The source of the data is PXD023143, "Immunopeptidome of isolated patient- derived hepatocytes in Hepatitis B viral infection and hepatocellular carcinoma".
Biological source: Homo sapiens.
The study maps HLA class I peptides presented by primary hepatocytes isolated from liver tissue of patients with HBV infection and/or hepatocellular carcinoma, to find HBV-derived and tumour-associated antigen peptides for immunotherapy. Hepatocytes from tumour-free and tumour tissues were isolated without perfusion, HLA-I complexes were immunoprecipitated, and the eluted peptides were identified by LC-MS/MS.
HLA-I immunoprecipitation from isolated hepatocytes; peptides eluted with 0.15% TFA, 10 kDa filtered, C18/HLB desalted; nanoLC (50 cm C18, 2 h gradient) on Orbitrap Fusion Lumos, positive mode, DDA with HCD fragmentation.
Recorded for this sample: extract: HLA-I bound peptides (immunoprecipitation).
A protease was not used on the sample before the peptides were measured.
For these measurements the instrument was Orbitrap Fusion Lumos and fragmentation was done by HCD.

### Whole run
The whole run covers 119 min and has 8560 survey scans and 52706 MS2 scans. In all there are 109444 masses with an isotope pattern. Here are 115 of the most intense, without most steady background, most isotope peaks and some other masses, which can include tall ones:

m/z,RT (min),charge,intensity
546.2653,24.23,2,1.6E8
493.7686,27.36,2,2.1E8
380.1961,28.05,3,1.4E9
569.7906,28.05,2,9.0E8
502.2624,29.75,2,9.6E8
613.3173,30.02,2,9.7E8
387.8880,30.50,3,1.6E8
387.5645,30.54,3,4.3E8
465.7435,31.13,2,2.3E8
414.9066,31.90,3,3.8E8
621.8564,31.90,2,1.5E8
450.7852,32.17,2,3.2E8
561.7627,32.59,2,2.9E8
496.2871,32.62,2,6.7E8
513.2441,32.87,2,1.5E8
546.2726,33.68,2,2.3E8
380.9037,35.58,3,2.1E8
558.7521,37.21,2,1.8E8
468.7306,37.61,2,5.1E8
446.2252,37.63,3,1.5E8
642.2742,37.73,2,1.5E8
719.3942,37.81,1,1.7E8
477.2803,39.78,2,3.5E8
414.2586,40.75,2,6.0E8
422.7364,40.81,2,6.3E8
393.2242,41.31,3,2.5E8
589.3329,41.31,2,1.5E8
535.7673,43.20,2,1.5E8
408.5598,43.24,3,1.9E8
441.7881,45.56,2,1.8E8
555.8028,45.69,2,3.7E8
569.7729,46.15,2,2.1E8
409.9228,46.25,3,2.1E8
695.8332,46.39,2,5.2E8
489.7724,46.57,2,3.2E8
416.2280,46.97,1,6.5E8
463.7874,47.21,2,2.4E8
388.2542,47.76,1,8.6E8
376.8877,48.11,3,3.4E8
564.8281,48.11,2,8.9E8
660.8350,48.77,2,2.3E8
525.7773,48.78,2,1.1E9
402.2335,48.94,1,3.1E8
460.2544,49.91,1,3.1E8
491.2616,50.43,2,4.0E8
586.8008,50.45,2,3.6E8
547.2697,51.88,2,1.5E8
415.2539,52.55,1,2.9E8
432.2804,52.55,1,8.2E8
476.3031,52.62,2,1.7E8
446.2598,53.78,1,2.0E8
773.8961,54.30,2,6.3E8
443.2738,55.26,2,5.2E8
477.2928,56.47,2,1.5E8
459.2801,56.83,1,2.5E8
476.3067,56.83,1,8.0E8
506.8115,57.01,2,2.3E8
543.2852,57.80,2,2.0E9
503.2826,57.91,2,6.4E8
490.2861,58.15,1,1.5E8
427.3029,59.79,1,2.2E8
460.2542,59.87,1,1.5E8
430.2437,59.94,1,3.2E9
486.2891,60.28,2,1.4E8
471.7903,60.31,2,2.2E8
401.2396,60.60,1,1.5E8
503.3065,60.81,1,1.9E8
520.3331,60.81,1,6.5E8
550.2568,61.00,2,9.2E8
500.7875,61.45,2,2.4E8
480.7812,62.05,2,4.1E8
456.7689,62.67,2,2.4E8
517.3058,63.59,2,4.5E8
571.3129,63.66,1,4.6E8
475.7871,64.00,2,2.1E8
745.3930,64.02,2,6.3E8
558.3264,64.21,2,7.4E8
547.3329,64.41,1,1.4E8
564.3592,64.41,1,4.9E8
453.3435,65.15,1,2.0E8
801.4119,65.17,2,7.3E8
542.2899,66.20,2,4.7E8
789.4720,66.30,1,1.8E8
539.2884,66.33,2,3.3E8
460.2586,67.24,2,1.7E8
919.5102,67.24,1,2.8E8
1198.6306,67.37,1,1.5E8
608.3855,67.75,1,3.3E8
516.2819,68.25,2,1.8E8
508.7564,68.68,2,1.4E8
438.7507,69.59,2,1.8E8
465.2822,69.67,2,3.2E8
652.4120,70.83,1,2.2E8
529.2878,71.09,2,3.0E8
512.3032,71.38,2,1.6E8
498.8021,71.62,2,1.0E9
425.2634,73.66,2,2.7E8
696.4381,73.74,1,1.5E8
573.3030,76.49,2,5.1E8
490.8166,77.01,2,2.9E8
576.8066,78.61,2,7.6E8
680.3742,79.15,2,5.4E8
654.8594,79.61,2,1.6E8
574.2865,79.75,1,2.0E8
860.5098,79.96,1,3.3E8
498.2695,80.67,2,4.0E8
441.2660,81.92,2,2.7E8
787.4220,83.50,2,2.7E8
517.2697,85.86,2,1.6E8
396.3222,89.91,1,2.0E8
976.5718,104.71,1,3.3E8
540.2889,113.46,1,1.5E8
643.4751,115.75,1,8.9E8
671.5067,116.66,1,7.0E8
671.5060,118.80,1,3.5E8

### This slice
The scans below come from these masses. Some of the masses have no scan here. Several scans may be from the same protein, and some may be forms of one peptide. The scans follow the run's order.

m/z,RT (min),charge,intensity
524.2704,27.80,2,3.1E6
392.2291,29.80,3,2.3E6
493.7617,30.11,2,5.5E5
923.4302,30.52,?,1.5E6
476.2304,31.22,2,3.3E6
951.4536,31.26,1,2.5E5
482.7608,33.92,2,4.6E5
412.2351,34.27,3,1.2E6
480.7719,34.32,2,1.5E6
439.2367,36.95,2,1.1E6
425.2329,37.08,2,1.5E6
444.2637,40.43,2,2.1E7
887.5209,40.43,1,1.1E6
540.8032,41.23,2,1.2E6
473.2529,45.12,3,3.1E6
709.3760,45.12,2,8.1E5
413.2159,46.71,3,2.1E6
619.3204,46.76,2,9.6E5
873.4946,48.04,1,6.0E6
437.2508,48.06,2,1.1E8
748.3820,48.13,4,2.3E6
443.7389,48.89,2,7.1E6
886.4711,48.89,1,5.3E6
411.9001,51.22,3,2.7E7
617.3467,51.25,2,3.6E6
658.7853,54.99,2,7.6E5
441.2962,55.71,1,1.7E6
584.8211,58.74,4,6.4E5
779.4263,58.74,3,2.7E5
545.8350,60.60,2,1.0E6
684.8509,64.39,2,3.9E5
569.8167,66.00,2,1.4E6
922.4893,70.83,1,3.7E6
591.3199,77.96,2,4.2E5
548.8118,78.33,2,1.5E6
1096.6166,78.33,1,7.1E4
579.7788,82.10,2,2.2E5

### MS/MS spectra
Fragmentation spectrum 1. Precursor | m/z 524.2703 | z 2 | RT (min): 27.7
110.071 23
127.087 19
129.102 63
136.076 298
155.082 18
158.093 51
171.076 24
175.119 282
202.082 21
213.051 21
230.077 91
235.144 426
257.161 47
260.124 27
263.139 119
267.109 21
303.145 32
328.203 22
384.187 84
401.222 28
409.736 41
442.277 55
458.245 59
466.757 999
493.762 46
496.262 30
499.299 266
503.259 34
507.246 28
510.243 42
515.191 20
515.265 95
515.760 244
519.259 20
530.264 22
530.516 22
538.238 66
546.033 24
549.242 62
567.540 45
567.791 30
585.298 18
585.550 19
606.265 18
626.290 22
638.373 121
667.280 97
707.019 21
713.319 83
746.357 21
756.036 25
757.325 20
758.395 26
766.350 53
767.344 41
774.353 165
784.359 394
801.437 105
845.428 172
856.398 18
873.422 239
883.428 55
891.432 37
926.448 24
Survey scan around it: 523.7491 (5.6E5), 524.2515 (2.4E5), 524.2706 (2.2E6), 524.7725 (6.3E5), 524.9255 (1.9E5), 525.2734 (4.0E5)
Shortlist:
* DNYRGPAVR (99%)
Ions assigned: 127.087 = int. GP-CO, 136.076 = Y immonium, 155.082 = int. GP, 158.093 = y1-NH3, 175.119 = y1, 202.082 = a2, 213.051 = b2-NH3, 230.077 = b2, 257.161 = y2-NH3, 328.203 = y6(2+), 401.222 = y7-NH3(2+), 409.736 = y7(2+), 442.277 = y4, 458.245 = y8-NH3(2+), 466.757 = y8(2+), 499.299 = y5, 515.265 = p-H2O(2+), 515.760 = p-NH3(2+), 549.242 = b4, 606.265 = b5, 638.373 = y6-NH3, 746.357 = a7, 757.325 = b7-NH3, 774.353 = b7, 801.437 = y7-NH3, 845.428 = a8, 856.398 = b8-NH3, 873.422 = b8

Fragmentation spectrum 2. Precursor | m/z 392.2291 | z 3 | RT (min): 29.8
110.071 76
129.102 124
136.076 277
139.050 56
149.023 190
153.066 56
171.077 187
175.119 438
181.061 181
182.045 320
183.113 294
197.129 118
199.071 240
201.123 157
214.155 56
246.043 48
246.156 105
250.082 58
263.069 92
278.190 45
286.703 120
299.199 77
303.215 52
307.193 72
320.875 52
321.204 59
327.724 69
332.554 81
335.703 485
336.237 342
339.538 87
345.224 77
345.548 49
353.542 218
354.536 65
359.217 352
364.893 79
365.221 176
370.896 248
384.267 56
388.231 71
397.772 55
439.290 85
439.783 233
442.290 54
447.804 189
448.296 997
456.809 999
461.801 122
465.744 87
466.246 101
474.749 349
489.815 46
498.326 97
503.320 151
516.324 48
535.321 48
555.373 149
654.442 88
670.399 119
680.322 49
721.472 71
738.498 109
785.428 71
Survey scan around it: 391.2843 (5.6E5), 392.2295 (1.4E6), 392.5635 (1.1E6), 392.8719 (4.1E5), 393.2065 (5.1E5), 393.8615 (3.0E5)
Shortlist:
* DM[+15.9949]QLVLRKR (99%)
Ions assigned: 175.119 = y1, 199.071 = b2-CH4SO, 263.069 = b2, 278.190 = y4-NH3(2+), 286.703 = y4(2+), 303.215 = y2, 327.724 = y5-NH3(2+), 336.237 = y5(2+), 370.896 = p-CH4SO(3+), 384.267 = y6-NH3(2+), 442.290 = y3-NH3, 448.296 = y7-NH3(2+), 456.809 = y7(2+), 555.373 = y4-NH3, 654.442 = y5-NH3
Probable second peptide in the scan: EVYDGPKNVR, charge 3, m/z 392.87; its peaks: 388.231 = y3, 516.324 = y4, 670.399 = y6, 785.428 = y7

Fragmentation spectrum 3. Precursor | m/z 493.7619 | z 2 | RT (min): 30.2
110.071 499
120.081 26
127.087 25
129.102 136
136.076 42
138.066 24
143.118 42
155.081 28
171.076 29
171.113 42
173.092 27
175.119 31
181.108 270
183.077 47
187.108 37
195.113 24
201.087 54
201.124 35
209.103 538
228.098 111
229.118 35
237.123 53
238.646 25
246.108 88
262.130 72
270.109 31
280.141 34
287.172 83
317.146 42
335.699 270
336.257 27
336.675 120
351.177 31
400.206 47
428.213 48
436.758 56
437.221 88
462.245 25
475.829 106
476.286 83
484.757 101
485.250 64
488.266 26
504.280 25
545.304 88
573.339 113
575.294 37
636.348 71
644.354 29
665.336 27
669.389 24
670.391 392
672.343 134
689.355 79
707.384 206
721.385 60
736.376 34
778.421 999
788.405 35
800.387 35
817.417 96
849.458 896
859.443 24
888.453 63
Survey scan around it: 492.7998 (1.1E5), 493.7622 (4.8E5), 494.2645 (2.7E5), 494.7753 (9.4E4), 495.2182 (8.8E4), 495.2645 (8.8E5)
Shortlist:
* HAAAYRNAL (99%)
Ions assigned: 110.071 = H immonium, 136.076 = Y immonium, 181.108 = a2, 209.103 = b2, 262.130 = b3-H2O, 280.141 = b3, 351.177 = b4, 428.213 = b8(2+), 462.245 = int. AAYR, 484.757 = p-H2O(2+), 485.250 = p-NH3(2+), 636.348 = y5, 707.384 = y6, 778.421 = y7, 849.458 = y8

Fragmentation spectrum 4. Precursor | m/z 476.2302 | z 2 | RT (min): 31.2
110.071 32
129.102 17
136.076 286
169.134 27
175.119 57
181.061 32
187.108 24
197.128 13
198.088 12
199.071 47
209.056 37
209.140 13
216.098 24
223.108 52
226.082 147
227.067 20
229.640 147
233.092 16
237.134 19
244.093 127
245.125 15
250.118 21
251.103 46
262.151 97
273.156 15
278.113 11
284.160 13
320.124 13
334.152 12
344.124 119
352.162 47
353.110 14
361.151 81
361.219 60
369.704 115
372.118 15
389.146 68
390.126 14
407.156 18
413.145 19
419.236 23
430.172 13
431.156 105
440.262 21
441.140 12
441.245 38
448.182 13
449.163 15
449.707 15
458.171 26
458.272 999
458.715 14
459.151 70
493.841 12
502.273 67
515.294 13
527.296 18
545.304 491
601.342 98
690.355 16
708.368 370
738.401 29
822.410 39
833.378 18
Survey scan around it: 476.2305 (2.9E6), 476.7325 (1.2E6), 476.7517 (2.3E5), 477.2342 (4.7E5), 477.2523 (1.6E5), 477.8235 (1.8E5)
Shortlist:
* ENYSPVSR (99%)
Ions assigned: 136.076 = Y immonium, 169.134 = int. PV-CO, 175.119 = y1, 187.108 = int. VS, 197.128 = int. PV, 216.098 = a2, 223.108 = int. YS-CO, 226.082 = b2-H2O, 227.067 = b2-NH3, 229.640 = y4(2+), 233.092 = int. YS-H2O, 244.093 = b2, 245.125 = y2-NH3, 250.118 = int. NY-CO, 251.103 = int. YS, 262.151 = y2, 273.156 = y5(2+), 278.113 = int. NY, 284.160 = int. SPV, 361.219 = y3, 389.146 = b3-H2O, 390.126 = b3-NH3, 407.156 = b3, 440.262 = y4-H2O, 441.245 = y4-NH3, 458.272 = y4, 527.296 = y5-H2O, 545.304 = y5, 690.355 = y6-H2O, 708.368 = y6, 822.410 = y7
Probable second peptide in the scan: DVHVNVGGR, charge 2, m/z 476.75; its peaks: 352.162 = b3, 502.273 = y5, 601.342 = y6, 738.401 = y7

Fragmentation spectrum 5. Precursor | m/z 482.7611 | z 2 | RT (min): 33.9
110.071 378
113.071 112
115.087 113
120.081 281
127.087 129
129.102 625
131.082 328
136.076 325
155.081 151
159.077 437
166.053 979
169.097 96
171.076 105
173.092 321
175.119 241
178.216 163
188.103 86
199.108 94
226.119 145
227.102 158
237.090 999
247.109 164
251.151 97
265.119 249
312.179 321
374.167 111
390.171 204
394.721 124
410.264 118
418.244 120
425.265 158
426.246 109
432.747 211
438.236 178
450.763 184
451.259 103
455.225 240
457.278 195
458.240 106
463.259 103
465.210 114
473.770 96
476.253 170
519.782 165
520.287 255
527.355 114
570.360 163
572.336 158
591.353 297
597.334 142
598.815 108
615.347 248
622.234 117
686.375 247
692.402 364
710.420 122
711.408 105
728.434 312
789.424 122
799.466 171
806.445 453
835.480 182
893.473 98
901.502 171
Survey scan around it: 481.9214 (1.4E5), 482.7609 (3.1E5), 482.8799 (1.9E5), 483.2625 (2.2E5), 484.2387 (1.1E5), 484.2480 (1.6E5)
Shortlist:
* ASNTKLIAM[+15.9949] (99%)
Ions assigned: 131.082 = a2, 159.077 = b2, 166.053 = y1, 173.092 = y2-CH4SO, 237.090 = y2, 374.167 = b4, 394.721 = y7-H2O(2+), 438.236 = y8-H2O(2+), 450.763 = p-CH4SO(2+), 457.278 = int. NTKL, 463.259 = y4, 527.355 = y5-CH4SO, 591.353 = y5, 597.334 = b6-H2O, 615.347 = b6, 692.402 = y6, 710.420 = b7-H2O, 711.408 = b7-NH3, 728.434 = b7, 789.424 = y7-NH3, 799.466 = b8, 806.445 = y7, 893.473 = y8

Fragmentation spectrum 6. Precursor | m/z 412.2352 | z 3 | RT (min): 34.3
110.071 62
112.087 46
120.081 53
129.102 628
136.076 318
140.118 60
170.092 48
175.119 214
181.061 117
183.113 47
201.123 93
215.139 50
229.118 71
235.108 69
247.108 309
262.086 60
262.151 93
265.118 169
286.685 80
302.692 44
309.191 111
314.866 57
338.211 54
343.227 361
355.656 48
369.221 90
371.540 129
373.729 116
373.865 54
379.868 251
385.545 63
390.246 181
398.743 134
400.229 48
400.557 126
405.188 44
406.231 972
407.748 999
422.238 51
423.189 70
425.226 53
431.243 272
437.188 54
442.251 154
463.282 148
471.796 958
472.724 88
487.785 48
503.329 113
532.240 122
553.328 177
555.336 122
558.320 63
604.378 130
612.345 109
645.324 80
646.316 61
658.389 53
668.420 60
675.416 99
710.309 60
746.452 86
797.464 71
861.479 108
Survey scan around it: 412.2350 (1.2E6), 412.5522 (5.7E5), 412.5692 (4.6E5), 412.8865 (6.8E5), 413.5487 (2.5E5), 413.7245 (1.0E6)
Shortlist:
* EYKELLQRR (99%)
Ions assigned: 112.087 = R-NH3 immonium, 136.076 = Y immonium, 175.119 = y1, 265.118 = a2, 286.685 = y4(2+), 314.866 = y7(3+), 343.227 = y5(2+), 369.221 = y8(3+), 398.743 = y6-H2O(2+), 406.231 = p-H2O(3+), 407.748 = y6(2+), 442.251 = y3-NH3, 463.282 = y7-NH3(2+), 471.796 = y7(2+), 532.240 = b4-H2O, 553.328 = y8(2+), 555.336 = y4-NH3, 645.324 = b5-H2O, 668.420 = y5-NH3, 797.464 = y6-NH3
Probable second peptide in the scan: NM[+15.9949]IDAATLKSR, charge 3, m/z 412.55; its peaks: 262.086 = b2, 262.151 = y2, 390.246 = y3, 503.329 = y4, 604.378 = y5, 675.416 = y6, 746.452 = y7, 861.479 = y8

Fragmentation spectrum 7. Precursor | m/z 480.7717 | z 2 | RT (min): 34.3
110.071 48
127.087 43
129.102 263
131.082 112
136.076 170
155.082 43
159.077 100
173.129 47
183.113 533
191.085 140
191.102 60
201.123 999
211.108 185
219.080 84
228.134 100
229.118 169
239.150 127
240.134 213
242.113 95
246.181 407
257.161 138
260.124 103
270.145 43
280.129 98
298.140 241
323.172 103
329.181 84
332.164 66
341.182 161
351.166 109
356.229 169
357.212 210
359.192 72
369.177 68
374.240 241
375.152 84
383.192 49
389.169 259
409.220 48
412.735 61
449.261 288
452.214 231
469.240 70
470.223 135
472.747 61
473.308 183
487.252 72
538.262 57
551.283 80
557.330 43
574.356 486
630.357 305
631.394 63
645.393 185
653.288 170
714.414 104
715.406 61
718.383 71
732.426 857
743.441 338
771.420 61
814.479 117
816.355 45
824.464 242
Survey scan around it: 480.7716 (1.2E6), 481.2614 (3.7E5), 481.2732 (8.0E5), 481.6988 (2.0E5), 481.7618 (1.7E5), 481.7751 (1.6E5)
Shortlist:
* EVSATVQKV (99%)
Ions assigned: 131.082 = int. SA-CO, 159.077 = int. SA, 201.123 = a2, 211.108 = b2-H2O, 228.134 = int. VQ, 229.118 = b2, 242.113 = int. SAT-H2O, 246.181 = y2, 257.161 = int. QK, 260.124 = int. SAT, 298.140 = b3-H2O, 329.181 = int. TVQ, 356.229 = y3-H2O, 357.212 = y3-NH3, 359.192 = int. VSAT, 369.177 = b4-H2O, 374.240 = y3, 470.223 = b5-H2O, 473.308 = y4, 557.330 = y5-NH3, 574.356 = y5, 645.393 = y6, 714.414 = y7-H2O, 732.426 = y7

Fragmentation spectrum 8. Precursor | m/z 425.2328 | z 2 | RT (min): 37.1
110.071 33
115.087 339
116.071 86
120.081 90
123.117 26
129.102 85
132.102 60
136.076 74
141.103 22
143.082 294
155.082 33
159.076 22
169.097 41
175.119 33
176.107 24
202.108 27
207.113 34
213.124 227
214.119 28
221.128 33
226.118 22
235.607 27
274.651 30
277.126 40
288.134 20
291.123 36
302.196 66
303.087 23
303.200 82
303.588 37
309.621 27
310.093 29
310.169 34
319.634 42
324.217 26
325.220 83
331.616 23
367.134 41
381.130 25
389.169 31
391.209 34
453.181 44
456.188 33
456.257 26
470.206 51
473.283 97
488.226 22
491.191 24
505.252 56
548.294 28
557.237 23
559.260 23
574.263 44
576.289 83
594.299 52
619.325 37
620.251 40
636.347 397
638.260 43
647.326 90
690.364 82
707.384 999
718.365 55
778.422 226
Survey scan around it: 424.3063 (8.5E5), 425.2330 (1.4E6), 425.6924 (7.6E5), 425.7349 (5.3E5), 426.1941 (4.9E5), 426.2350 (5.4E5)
Relative to scan 3, the neutral mass is about 137.06 Da lighter. Shared peaks include that scan's y5, y6 and y7. Shifted by that mass: scan 3's b3 to 143.082 (b2 here), b4 to 214.119 (b3 here).
Shortlist:
* AAAYRNAL (99%)
Ions assigned: 115.087 = a2, 132.102 = y1, 136.076 = Y immonium, 143.082 = b2, 214.119 = b3, 391.209 = int. AYR, 456.257 = y4-NH3, 473.283 = y4, 505.252 = int. AYRN, 619.325 = y5-NH3, 636.347 = y5, 647.326 = b6, 690.364 = y6-NH3, 707.384 = y6, 718.365 = b7, 778.422 = y7

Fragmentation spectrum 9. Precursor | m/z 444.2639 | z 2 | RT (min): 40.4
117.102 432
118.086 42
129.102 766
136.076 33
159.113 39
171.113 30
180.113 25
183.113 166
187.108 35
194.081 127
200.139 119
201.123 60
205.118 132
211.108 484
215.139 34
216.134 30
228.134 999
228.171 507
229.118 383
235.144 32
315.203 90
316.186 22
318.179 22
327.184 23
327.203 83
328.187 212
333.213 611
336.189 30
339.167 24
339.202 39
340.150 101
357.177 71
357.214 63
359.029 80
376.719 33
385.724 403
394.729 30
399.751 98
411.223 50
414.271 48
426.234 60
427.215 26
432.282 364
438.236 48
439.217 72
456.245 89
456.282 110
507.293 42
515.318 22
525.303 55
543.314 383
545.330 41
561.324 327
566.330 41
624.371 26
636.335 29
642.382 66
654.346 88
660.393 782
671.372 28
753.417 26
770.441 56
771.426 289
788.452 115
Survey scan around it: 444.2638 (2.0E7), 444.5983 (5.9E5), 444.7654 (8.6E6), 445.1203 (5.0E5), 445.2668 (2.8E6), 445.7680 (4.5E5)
Shortlist:
* VQVEVKSV (99%)
Ions assigned: 118.086 = y1, 187.108 = y2-H2O, 200.139 = a2, 201.123 = int. VE-CO, 205.118 = y2, 211.108 = b2-NH3, 216.134 = int. KS, 228.134 = b2, 228.171 = int. VK, 229.118 = int. VE, 315.203 = y3-H2O, 316.186 = y3-NH3, 327.203 = b3, 328.187 = int. VEV, 333.213 = y3, 339.167 = int. QVE-H2O, 339.202 = int. EVK-H2O, 357.177 = int. QVE, 357.214 = int. EVK, 376.719 = b7-H2O(2+), 385.724 = b7(2+), 394.729 = y7(2+), 414.271 = y4-H2O, 432.282 = y4, 438.236 = b4-H2O, 439.217 = b4-NH3, 456.245 = b4, 456.282 = int. VEVK, 543.314 = y5-H2O, 561.324 = y5, 642.382 = y6-H2O, 660.393 = y6, 753.417 = b7-NH3, 770.441 = b7, 771.426 = y7-NH3, 788.452 = y7

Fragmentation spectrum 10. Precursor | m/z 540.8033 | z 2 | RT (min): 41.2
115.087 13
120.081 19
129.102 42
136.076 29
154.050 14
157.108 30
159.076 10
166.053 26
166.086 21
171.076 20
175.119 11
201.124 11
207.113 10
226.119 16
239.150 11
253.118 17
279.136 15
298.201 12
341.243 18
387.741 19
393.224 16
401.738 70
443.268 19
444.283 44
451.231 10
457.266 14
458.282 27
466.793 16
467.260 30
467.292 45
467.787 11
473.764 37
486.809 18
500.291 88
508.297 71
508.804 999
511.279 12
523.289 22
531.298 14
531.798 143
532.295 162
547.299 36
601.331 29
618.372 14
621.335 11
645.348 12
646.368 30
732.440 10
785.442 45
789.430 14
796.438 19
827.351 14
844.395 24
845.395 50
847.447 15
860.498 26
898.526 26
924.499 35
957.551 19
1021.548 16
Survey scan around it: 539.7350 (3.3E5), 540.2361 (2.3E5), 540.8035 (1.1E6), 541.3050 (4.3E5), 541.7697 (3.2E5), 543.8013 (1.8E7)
Shortlist:
* RQYVVRLM[+15.9949] (99%)
Ions assigned: 136.076 = Y immonium, 166.053 = y1, 279.136 = y2, 393.224 = b6-NH3(2+), 401.738 = b6(2+), 458.282 = b7(2+), 508.804 = p-CH4SO(2+), 531.798 = p-H2O(2+), 532.295 = p-NH3(2+), 547.299 = b4, 618.372 = a5, 646.368 = b5, 732.440 = y6-CH4SO, 785.442 = b6-NH3, 796.438 = y6, 860.498 = y7-CH4SO, 898.526 = b7-NH3, 924.499 = y7

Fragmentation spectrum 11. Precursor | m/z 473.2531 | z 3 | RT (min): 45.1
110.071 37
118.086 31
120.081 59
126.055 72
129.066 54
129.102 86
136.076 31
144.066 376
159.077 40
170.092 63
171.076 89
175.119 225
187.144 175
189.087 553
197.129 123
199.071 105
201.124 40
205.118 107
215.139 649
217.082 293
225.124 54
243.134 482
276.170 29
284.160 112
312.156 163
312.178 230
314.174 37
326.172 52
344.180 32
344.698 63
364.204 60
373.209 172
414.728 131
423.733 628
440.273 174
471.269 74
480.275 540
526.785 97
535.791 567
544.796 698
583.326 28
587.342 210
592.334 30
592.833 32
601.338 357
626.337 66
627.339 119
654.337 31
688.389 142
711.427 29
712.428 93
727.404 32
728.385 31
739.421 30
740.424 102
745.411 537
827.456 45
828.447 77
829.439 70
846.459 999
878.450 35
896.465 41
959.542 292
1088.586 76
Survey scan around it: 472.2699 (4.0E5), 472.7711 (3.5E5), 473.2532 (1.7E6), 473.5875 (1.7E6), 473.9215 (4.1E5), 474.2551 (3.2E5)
Shortlist:
* DTIEITGTFKHR (99%)
Ions assigned: 110.071 = H immonium, 120.081 = F immonium, 159.077 = int. TG, 175.119 = y1, 187.144 = int. TI-CO, 189.087 = a2, 197.129 = int. TI-H2O, 199.071 = b2-H2O, 215.139 = int. TI, 217.082 = b2, 225.124 = int. IE-H2O, 243.134 = int. IE, 276.170 = int. FK, 312.156 = b3-H2O, 312.178 = y2, 326.172 = int. TIE-H2O, 344.180 = int. TIE, 344.698 = y5(2+), 364.204 = y6-H2O(2+), 373.209 = y6(2+), 414.728 = y7-H2O(2+), 423.733 = y7(2+), 440.273 = y3, 471.269 = y8-H2O(2+), 480.275 = y8(2+), 535.791 = y9-H2O(2+), 544.796 = y9(2+), 587.342 = y4, 592.334 = y10-H2O(2+), 592.833 = y10-H2O(2+) M+1, 601.338 = y10(2+), 688.389 = y5, 727.404 = y6-H2O, 728.385 = y6-NH3, 745.411 = y6, 828.447 = y7-H2O, 829.439 = y7-NH3, 846.459 = y7, 959.542 = y8, 1088.586 = y9

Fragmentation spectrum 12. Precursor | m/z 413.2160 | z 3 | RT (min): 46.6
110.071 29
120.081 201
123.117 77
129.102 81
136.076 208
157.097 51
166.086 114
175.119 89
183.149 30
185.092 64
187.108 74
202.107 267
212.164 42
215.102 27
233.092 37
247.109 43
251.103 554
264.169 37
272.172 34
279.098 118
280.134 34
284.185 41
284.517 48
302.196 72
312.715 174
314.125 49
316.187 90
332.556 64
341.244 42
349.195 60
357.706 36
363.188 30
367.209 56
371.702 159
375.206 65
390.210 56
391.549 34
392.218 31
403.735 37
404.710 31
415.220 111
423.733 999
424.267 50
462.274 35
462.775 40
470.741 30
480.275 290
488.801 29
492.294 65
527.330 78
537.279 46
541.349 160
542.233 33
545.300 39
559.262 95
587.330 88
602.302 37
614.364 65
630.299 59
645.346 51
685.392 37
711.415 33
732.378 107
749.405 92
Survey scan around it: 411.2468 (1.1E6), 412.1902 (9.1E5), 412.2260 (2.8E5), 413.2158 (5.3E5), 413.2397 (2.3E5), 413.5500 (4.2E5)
Shortlist:
* DYLPSYARPR (99%)
Ions assigned: 136.076 = Y immonium, 157.097 = int. PS-CO, 175.119 = y1, 185.092 = int. PS, 251.103 = a2, 272.172 = y2, 279.098 = b2, 375.206 = y6(2+), 415.220 = y7-NH3(2+), 423.733 = y7(2+), 480.275 = y8(2+), 645.346 = y5-NH3, 732.378 = y6-NH3, 749.405 = y6

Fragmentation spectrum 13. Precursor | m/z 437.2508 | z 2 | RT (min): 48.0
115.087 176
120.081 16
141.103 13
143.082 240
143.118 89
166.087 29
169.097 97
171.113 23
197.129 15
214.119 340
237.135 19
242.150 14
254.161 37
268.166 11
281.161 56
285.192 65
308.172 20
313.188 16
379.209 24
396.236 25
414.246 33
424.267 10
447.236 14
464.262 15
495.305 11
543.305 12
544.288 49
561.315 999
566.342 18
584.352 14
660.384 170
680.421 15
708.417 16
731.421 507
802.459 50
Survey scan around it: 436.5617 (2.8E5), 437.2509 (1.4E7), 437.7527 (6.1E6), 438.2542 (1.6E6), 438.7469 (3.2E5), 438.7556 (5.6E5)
Shortlist:
* AAAVPRAAF (99%)
Ions assigned: 115.087 = a2, 120.081 = F immonium, 143.082 = b2, 143.118 = int. AV-CO, 166.087 = y1, 171.113 = int. AV, 197.129 = int. VP, 214.119 = b3, 242.150 = int. AAV, 254.161 = int. PR, 268.166 = int. AVP, 281.161 = y5(2+), 285.192 = a4, 313.188 = b4, 396.236 = int. PRAA, 424.267 = int. AVPR, 447.236 = y4-NH3, 464.262 = y4, 544.288 = y5-NH3, 561.315 = y5, 566.342 = b6, 660.384 = y6, 680.421 = a8, 708.417 = b8, 731.421 = y7, 802.459 = y8

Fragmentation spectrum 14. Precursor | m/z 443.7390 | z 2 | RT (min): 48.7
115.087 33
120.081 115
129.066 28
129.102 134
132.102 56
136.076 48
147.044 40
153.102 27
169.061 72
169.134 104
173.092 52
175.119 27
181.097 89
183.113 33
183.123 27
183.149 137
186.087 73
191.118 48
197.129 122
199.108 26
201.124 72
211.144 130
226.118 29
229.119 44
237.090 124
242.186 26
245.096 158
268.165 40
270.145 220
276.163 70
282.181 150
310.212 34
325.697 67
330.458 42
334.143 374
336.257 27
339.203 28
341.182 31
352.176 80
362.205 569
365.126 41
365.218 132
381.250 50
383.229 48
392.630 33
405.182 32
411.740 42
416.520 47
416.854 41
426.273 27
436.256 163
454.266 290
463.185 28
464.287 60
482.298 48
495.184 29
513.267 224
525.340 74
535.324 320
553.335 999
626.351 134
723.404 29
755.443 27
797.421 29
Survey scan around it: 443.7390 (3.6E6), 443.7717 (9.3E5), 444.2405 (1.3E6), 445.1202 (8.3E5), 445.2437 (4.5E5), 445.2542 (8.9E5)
Shortlist:
* VPLATAPM[+15.9949]A (98%)
Ions assigned: 169.134 = a2, 173.092 = y2-CH4SO, 197.129 = b2, 237.090 = y2, 270.145 = y3-CH4SO, 282.181 = int. PLA, 310.212 = b3, 334.143 = y3, 341.182 = y4-CH4SO, 381.250 = b4, 383.229 = int. PLAT, 405.182 = y4, 411.740 = p-CH4SO(2+), 454.266 = int. PLATA, 464.287 = b5-H2O, 482.298 = b5, 513.267 = y6-CH4SO, 525.340 = a6, 535.324 = b6-H2O, 553.335 = b6, 626.351 = y7-CH4SO, 723.404 = y8-CH4SO, 797.421 = b8

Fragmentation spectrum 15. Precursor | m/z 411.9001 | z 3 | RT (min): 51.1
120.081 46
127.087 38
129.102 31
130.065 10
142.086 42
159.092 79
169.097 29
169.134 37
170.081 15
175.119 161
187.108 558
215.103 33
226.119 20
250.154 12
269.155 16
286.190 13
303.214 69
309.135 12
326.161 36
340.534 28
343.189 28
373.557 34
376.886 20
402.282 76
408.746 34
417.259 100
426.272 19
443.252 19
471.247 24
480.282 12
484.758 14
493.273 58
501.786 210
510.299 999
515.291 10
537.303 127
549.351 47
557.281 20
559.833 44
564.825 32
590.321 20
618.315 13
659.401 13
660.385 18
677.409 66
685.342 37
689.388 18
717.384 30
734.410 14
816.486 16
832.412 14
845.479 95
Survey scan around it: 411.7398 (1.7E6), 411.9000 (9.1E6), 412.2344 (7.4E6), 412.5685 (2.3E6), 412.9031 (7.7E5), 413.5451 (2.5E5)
Shortlist:
* DVWRQFVKR (99%)
Ions assigned: 120.081 = F immonium, 159.092 = W immonium, 175.119 = y1, 187.108 = a2, 215.103 = b2, 286.190 = y2-NH3, 303.214 = y2, 340.534 = y7(3+), 343.189 = int. WR, 373.557 = y8(3+), 402.282 = y3, 408.746 = y6-NH3(2+), 417.259 = y6(2+), 471.247 = int. WRQ, 501.786 = y7-NH3(2+), 510.299 = y7(2+), 549.351 = y4, 557.281 = b4, 559.833 = y8(2+), 618.315 = int. WRQF, 660.385 = y5-NH3, 677.409 = y5, 685.342 = b5, 816.486 = y6-NH3, 832.412 = b6

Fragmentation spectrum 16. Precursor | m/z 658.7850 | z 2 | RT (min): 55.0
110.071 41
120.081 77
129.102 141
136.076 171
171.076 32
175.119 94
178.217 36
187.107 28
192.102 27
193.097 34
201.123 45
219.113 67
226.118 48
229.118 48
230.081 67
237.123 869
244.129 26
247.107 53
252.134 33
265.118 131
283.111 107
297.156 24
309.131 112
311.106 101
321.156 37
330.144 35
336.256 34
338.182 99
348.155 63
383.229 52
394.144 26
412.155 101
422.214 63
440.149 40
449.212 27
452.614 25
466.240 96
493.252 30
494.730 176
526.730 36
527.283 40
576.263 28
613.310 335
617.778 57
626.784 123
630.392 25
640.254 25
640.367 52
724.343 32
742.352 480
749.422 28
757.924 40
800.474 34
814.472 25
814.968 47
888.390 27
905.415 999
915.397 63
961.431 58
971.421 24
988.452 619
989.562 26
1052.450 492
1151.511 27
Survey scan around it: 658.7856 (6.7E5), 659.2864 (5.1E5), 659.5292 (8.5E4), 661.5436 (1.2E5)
Shortlist:
* TYM[+15.9949]YEFQYR (99%)
Ions assigned: 120.081 = F immonium, 136.076 = Y immonium, 175.119 = y1, 237.123 = a2, 247.107 = b2-H2O, 265.118 = b2, 283.111 = int. YM[+15.9949]-CO, 311.106 = int. YM[+15.9949], 321.156 = y2-NH3, 338.182 = y2, 348.155 = b3-CH4SO, 394.144 = b3-H2O, 412.155 = b3, 440.149 = int. M[+15.9949]YE, 449.212 = y3-NH3, 466.240 = y3, 494.730 = y7-CH4SO(2+), 526.730 = y7(2+), 613.310 = y4, 626.784 = p-CH4SO(2+), 724.343 = y5-H2O, 742.352 = y5, 888.390 = y6-NH3, 905.415 = y6, 988.452 = y7-CH4SO, 1052.450 = y7, 1151.511 = y8-CH4SO

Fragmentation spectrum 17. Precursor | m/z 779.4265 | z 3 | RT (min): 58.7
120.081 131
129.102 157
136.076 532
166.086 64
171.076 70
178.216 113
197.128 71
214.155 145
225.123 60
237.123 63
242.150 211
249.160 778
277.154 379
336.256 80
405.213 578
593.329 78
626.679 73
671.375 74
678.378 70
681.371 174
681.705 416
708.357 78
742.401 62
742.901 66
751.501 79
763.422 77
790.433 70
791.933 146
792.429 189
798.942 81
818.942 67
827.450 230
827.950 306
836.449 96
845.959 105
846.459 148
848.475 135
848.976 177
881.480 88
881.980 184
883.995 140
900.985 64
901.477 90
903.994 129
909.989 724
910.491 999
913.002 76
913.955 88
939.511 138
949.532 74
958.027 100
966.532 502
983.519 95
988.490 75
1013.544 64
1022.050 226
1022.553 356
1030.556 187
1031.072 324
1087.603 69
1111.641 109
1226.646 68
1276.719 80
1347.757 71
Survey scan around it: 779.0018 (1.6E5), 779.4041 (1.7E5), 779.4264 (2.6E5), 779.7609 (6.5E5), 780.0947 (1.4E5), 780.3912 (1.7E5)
Shortlist:
* YLQIGANTQAAQKLKDKEVAF (99%)
Ions assigned: 120.081 = F immonium, 136.076 = Y immonium, 166.086 = y1, 214.155 = int. LQ-CO, 237.123 = y2, 242.150 = int. LQ, 249.160 = a2, 277.154 = b2, 405.213 = b3, 593.329 = y5, 708.357 = y6, 836.449 = y7, 845.959 = y15(2+), 846.459 = y15(2+) M+1, 881.480 = y16(2+), 881.980 = y16(2+) M+1, 900.985 = y17-H2O(2+), 901.477 = y17-NH3(2+), 909.989 = y17(2+), 910.491 = y17(2+) M+1, 949.532 = y8, 966.532 = y18(2+), 1022.050 = y19-NH3(2+), 1022.553 = y19-NH3(2+) M+1, 1030.556 = y19(2+), 1276.719 = y11, 1347.757 = y12

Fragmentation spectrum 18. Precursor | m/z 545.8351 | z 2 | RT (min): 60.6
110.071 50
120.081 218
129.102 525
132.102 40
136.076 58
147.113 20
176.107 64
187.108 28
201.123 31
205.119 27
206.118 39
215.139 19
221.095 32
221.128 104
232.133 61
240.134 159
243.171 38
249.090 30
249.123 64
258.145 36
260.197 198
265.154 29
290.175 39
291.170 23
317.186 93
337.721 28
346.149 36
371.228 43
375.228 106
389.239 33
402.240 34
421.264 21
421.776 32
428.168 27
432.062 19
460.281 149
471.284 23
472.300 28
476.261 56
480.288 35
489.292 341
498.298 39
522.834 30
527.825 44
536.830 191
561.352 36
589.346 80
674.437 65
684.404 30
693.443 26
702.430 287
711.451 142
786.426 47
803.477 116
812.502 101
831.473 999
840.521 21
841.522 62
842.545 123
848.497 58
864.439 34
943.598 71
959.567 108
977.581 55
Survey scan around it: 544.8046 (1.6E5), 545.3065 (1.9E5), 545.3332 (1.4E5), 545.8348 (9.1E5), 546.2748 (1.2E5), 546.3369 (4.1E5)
Shortlist:
* FTARILEKL (99%)
Ions assigned: 120.081 = F immonium, 132.102 = y1, 221.128 = a2, 240.134 = int. EK-H2O, 243.171 = y2-NH3, 249.123 = b2, 258.145 = int. EK, 260.197 = y2, 371.228 = y3-H2O, 389.239 = y3, 421.776 = y7(2+), 471.284 = b8-H2O(2+), 472.300 = y8(2+), 476.261 = b4, 480.288 = b8(2+), 536.830 = p-H2O(2+), 561.352 = a5, 589.346 = b5, 674.437 = a6, 702.430 = b6, 803.477 = a7, 831.473 = b7, 842.545 = y7, 943.598 = y8, 959.567 = b8

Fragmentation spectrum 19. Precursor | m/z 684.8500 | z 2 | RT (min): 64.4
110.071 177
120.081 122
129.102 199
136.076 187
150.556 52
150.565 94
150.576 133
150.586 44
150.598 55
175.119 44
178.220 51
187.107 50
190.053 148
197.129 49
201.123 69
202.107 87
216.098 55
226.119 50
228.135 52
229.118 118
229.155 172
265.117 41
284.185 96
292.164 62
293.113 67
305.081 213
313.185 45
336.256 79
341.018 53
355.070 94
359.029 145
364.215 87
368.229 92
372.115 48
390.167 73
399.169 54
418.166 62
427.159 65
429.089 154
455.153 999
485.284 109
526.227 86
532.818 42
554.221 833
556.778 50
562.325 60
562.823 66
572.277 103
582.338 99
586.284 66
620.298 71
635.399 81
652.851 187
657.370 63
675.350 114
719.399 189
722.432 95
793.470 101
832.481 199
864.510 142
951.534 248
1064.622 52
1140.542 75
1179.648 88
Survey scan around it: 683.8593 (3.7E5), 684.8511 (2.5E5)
Shortlist:
* [+42.0106]-M[+15.9949]DLSAASHRIPL (99%)
Ions assigned: 110.071 = H immonium, 190.053 = b1, 229.155 = y2, 305.081 = b2, 390.167 = a3, 418.166 = b3, 532.818 = y10(2+), 635.399 = y5, 652.851 = p-CH4SO(2+), 722.432 = y6, 793.470 = y7, 864.510 = y8, 951.534 = y9, 1064.622 = y10, 1140.542 = b10, 1179.648 = y11

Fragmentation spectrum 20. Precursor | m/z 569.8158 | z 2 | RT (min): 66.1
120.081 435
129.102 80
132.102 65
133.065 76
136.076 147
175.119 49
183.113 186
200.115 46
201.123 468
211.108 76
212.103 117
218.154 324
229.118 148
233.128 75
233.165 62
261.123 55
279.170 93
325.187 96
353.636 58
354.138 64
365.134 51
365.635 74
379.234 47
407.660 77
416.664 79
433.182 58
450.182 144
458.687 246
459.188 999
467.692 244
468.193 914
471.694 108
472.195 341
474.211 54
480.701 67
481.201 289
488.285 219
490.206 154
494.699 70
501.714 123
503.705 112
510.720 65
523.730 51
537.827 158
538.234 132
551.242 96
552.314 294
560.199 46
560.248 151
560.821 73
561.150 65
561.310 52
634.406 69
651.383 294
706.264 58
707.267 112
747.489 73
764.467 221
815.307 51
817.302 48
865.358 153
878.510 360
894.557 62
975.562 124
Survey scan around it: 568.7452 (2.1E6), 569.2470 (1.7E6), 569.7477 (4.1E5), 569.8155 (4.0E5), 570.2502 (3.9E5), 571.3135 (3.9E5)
Shortlist:
* YPNLVTIYR (99%)
Ions assigned: 136.076 = Y immonium, 175.119 = y1, 233.128 = a2, 261.123 = b2, 488.285 = y8(2+), 552.314 = y4, 651.383 = y5, 764.467 = y6, 878.510 = y7, 975.562 = y8

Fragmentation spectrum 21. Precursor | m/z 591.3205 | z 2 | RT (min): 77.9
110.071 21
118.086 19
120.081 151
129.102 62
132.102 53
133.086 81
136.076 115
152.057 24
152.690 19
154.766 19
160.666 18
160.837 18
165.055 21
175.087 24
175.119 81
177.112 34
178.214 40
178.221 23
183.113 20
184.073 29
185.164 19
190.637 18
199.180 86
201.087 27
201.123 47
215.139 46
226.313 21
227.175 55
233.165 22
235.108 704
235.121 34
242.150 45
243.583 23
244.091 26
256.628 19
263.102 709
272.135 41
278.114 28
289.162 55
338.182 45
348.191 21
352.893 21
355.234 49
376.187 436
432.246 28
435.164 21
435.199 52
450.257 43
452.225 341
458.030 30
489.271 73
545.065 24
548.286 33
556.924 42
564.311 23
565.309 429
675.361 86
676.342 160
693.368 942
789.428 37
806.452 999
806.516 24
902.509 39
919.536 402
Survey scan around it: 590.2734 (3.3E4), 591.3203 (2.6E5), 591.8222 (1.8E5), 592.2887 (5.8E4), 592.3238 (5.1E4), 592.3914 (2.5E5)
Shortlist:
* DFLLQIYNR (99%)
Ions assigned: 120.081 = F immonium, 136.076 = Y immonium, 175.119 = y1, 199.180 = int. LL-CO, 227.175 = int. LL, 235.108 = a2, 242.150 = int. LQ, 263.102 = b2, 272.135 = y2-NH3, 278.114 = int. YN, 289.162 = y2, 348.191 = a3, 355.234 = int. LLQ, 376.187 = b3, 435.199 = y3-NH3, 452.225 = y3, 489.271 = b4, 548.286 = y4-NH3, 565.309 = y4, 676.342 = y5-NH3, 693.368 = y5, 789.428 = y6-NH3, 806.452 = y6, 902.509 = y7-NH3, 919.536 = y7

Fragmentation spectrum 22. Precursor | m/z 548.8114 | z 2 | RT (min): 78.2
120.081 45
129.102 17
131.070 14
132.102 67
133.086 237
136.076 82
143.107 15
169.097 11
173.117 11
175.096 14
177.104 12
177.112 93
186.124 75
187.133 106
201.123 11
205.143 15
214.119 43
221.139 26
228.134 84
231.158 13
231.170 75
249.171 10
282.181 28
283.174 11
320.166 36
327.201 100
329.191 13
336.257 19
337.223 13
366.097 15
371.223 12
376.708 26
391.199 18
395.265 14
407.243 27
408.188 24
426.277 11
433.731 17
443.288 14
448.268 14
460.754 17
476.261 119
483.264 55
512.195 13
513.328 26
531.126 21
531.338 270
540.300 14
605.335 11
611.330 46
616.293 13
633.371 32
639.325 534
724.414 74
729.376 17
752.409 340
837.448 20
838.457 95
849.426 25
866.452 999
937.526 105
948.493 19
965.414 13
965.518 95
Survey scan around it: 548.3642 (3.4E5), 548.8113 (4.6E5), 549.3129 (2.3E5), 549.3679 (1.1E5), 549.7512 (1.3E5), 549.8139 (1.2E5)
Shortlist:
* RATFYLNVL (99%)
Ions assigned: 120.081 = F immonium, 132.102 = y1, 136.076 = Y immonium, 186.124 = int. NV-CO, 214.119 = int. NV, 228.134 = int. LN, 231.170 = y2, 320.166 = b5(2+), 327.201 = y3-H2O, 329.191 = b3, 376.708 = b6(2+), 391.199 = int. YLN, 433.731 = b7(2+), 448.268 = a4, 476.261 = b4, 483.264 = b8(2+), 540.300 = p-NH3(2+), 611.330 = a5, 639.325 = b5, 724.414 = a6, 752.409 = b6, 838.457 = a7, 849.426 = b7-NH3, 866.452 = b7, 937.526 = a8, 948.493 = b8-NH3, 965.518 = b8

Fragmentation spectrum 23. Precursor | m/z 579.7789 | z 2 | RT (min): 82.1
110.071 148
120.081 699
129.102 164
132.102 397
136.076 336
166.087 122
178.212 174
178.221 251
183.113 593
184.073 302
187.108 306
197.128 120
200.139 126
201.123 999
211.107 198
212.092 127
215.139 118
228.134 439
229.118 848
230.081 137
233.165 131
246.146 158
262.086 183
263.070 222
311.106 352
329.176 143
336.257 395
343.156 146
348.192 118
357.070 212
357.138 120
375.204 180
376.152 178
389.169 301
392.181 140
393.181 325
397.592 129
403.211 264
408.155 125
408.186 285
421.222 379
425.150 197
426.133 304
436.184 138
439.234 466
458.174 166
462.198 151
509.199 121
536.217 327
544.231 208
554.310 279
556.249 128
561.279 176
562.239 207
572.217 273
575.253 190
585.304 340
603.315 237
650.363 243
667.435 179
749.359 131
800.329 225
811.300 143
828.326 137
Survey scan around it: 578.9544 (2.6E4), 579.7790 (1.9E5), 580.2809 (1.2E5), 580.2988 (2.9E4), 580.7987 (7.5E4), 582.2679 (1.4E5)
Shortlist:
* EVINFYM[+15.9949]NL (90%)
Ions assigned: 120.081 = F immonium, 132.102 = y1, 136.076 = Y immonium, 201.123 = a2, 211.107 = b2-H2O, 228.134 = y2-H2O, 229.118 = b2, 246.146 = y2, 375.204 = int. INF, 376.152 = y3-NH3, 393.181 = y3, 425.150 = int. YM[+15.9949]N, 458.174 = int. FYM[+15.9949], 556.249 = y4, 572.217 = int. NFYM[+15.9949], 585.304 = b5-H2O, 603.315 = b5, 749.359 = b6-NH3, 800.329 = y6-NH3

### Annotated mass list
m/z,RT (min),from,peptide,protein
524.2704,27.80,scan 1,DNYRGPAVR,COPG1
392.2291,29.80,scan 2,DM[+15.9949]QLVLRKR,KIF13B
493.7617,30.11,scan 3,HAAAYRNAL,UQCRC2
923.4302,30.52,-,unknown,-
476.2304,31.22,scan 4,ENYSPVSR,UQCRC2
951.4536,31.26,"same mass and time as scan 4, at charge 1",ENYSPVSR,UQCRC2
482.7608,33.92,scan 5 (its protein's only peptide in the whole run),ASNTKLIAM[+15.9949],NCOA2 (rests on one peptide)
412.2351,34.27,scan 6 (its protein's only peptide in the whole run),EYKELLQRR,TSEN54 (rests on one peptide)
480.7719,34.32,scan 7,EVSATVQKV,FECH
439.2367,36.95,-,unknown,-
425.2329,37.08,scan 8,AAAYRNAL,UQCRC2
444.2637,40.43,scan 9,VQVEVKSV,KIF13B
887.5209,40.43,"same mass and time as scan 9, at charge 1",VQVEVKSV,KIF13B
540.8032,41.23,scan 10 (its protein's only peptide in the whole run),RQYVVRLM[+15.9949],YJU2 (rests on one peptide)
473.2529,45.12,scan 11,DTIEITGTFKHR,SLC27A2
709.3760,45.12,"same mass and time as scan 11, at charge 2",DTIEITGTFKHR,SLC27A2
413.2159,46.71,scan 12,DYLPSYARPR,SLC27A2
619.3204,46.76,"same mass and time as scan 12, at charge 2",DYLPSYARPR,SLC27A2
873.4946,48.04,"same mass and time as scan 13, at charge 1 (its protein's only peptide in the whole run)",AAAVPRAAF,ERP29 (rests on one peptide)
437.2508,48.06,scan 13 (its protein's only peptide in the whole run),AAAVPRAAF,ERP29 (rests on one peptide)
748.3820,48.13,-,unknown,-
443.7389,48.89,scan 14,VPLATAPM[+15.9949]A,COPG1
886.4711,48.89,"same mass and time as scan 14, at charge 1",VPLATAPM[+15.9949]A,COPG1
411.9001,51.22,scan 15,DVWRQFVKR,SLC27A2
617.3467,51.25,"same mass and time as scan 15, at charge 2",DVWRQFVKR,SLC27A2
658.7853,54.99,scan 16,TYM[+15.9949]YEFQYR,CES1
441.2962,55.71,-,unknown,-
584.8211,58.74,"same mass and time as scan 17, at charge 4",YLQIGANTQAAQKLKDKEVAF,CES1
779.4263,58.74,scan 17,YLQIGANTQAAQKLKDKEVAF,CES1
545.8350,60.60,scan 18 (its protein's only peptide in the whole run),FTARILEKL,PSME4 (rests on one peptide)
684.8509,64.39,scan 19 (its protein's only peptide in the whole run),[+42.0106]-M[+15.9949]DLSAASHRIPL,AKR1D1 (rests on one peptide)
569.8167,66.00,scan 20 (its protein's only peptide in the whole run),YPNLVTIYR,SP110 (rests on one peptide)
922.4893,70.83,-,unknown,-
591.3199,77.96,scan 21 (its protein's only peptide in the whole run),DFLLQIYNR,GASK1B (rests on one peptide)
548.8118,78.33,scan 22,RATFYLNVL,COPG1 (or a close relative)
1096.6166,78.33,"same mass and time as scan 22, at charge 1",RATFYLNVL,COPG1 (or a close relative)
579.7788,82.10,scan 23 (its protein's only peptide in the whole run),EVINFYM[+15.9949]NL,SENP2 (rests on one peptide)

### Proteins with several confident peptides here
- Scans 1, 14 and 22: 3 peptides of Coatomer subunit gamma-1 (COPG1, Q9Y678). These scans cover residues 118-126, 527-535 and 579-587 of its 874 residues. 1 of the peptides could also come from a close relative.
- Scans 2 and 9: 2 peptides of Kinesin-like protein KIF13B (KIF13B, Q9NQT8). These scans cover residues 1031-1038 and 1262-1270 of its 1826 residues.
- Scans 3, 4 and 8: 3 peptides of Cytochrome b-c1 complex subunit 2, mitochondrial (UQCRC2, P22695). These scans cover residues 53-60 and 178-186 of its 453 residues.
- Scans 11, 12 and 15: 3 peptides of Long-chain fatty acid transport protein 2 (SLC27A2, O14975). These scans cover residues 344-352, 548-557 and 563-574 of its 620 residues.
- Scans 16 and 17: 2 peptides of Liver carboxylesterase 1 (CES1, P23141). These scans cover residues 444-452 and 526-546 of its 567 residues.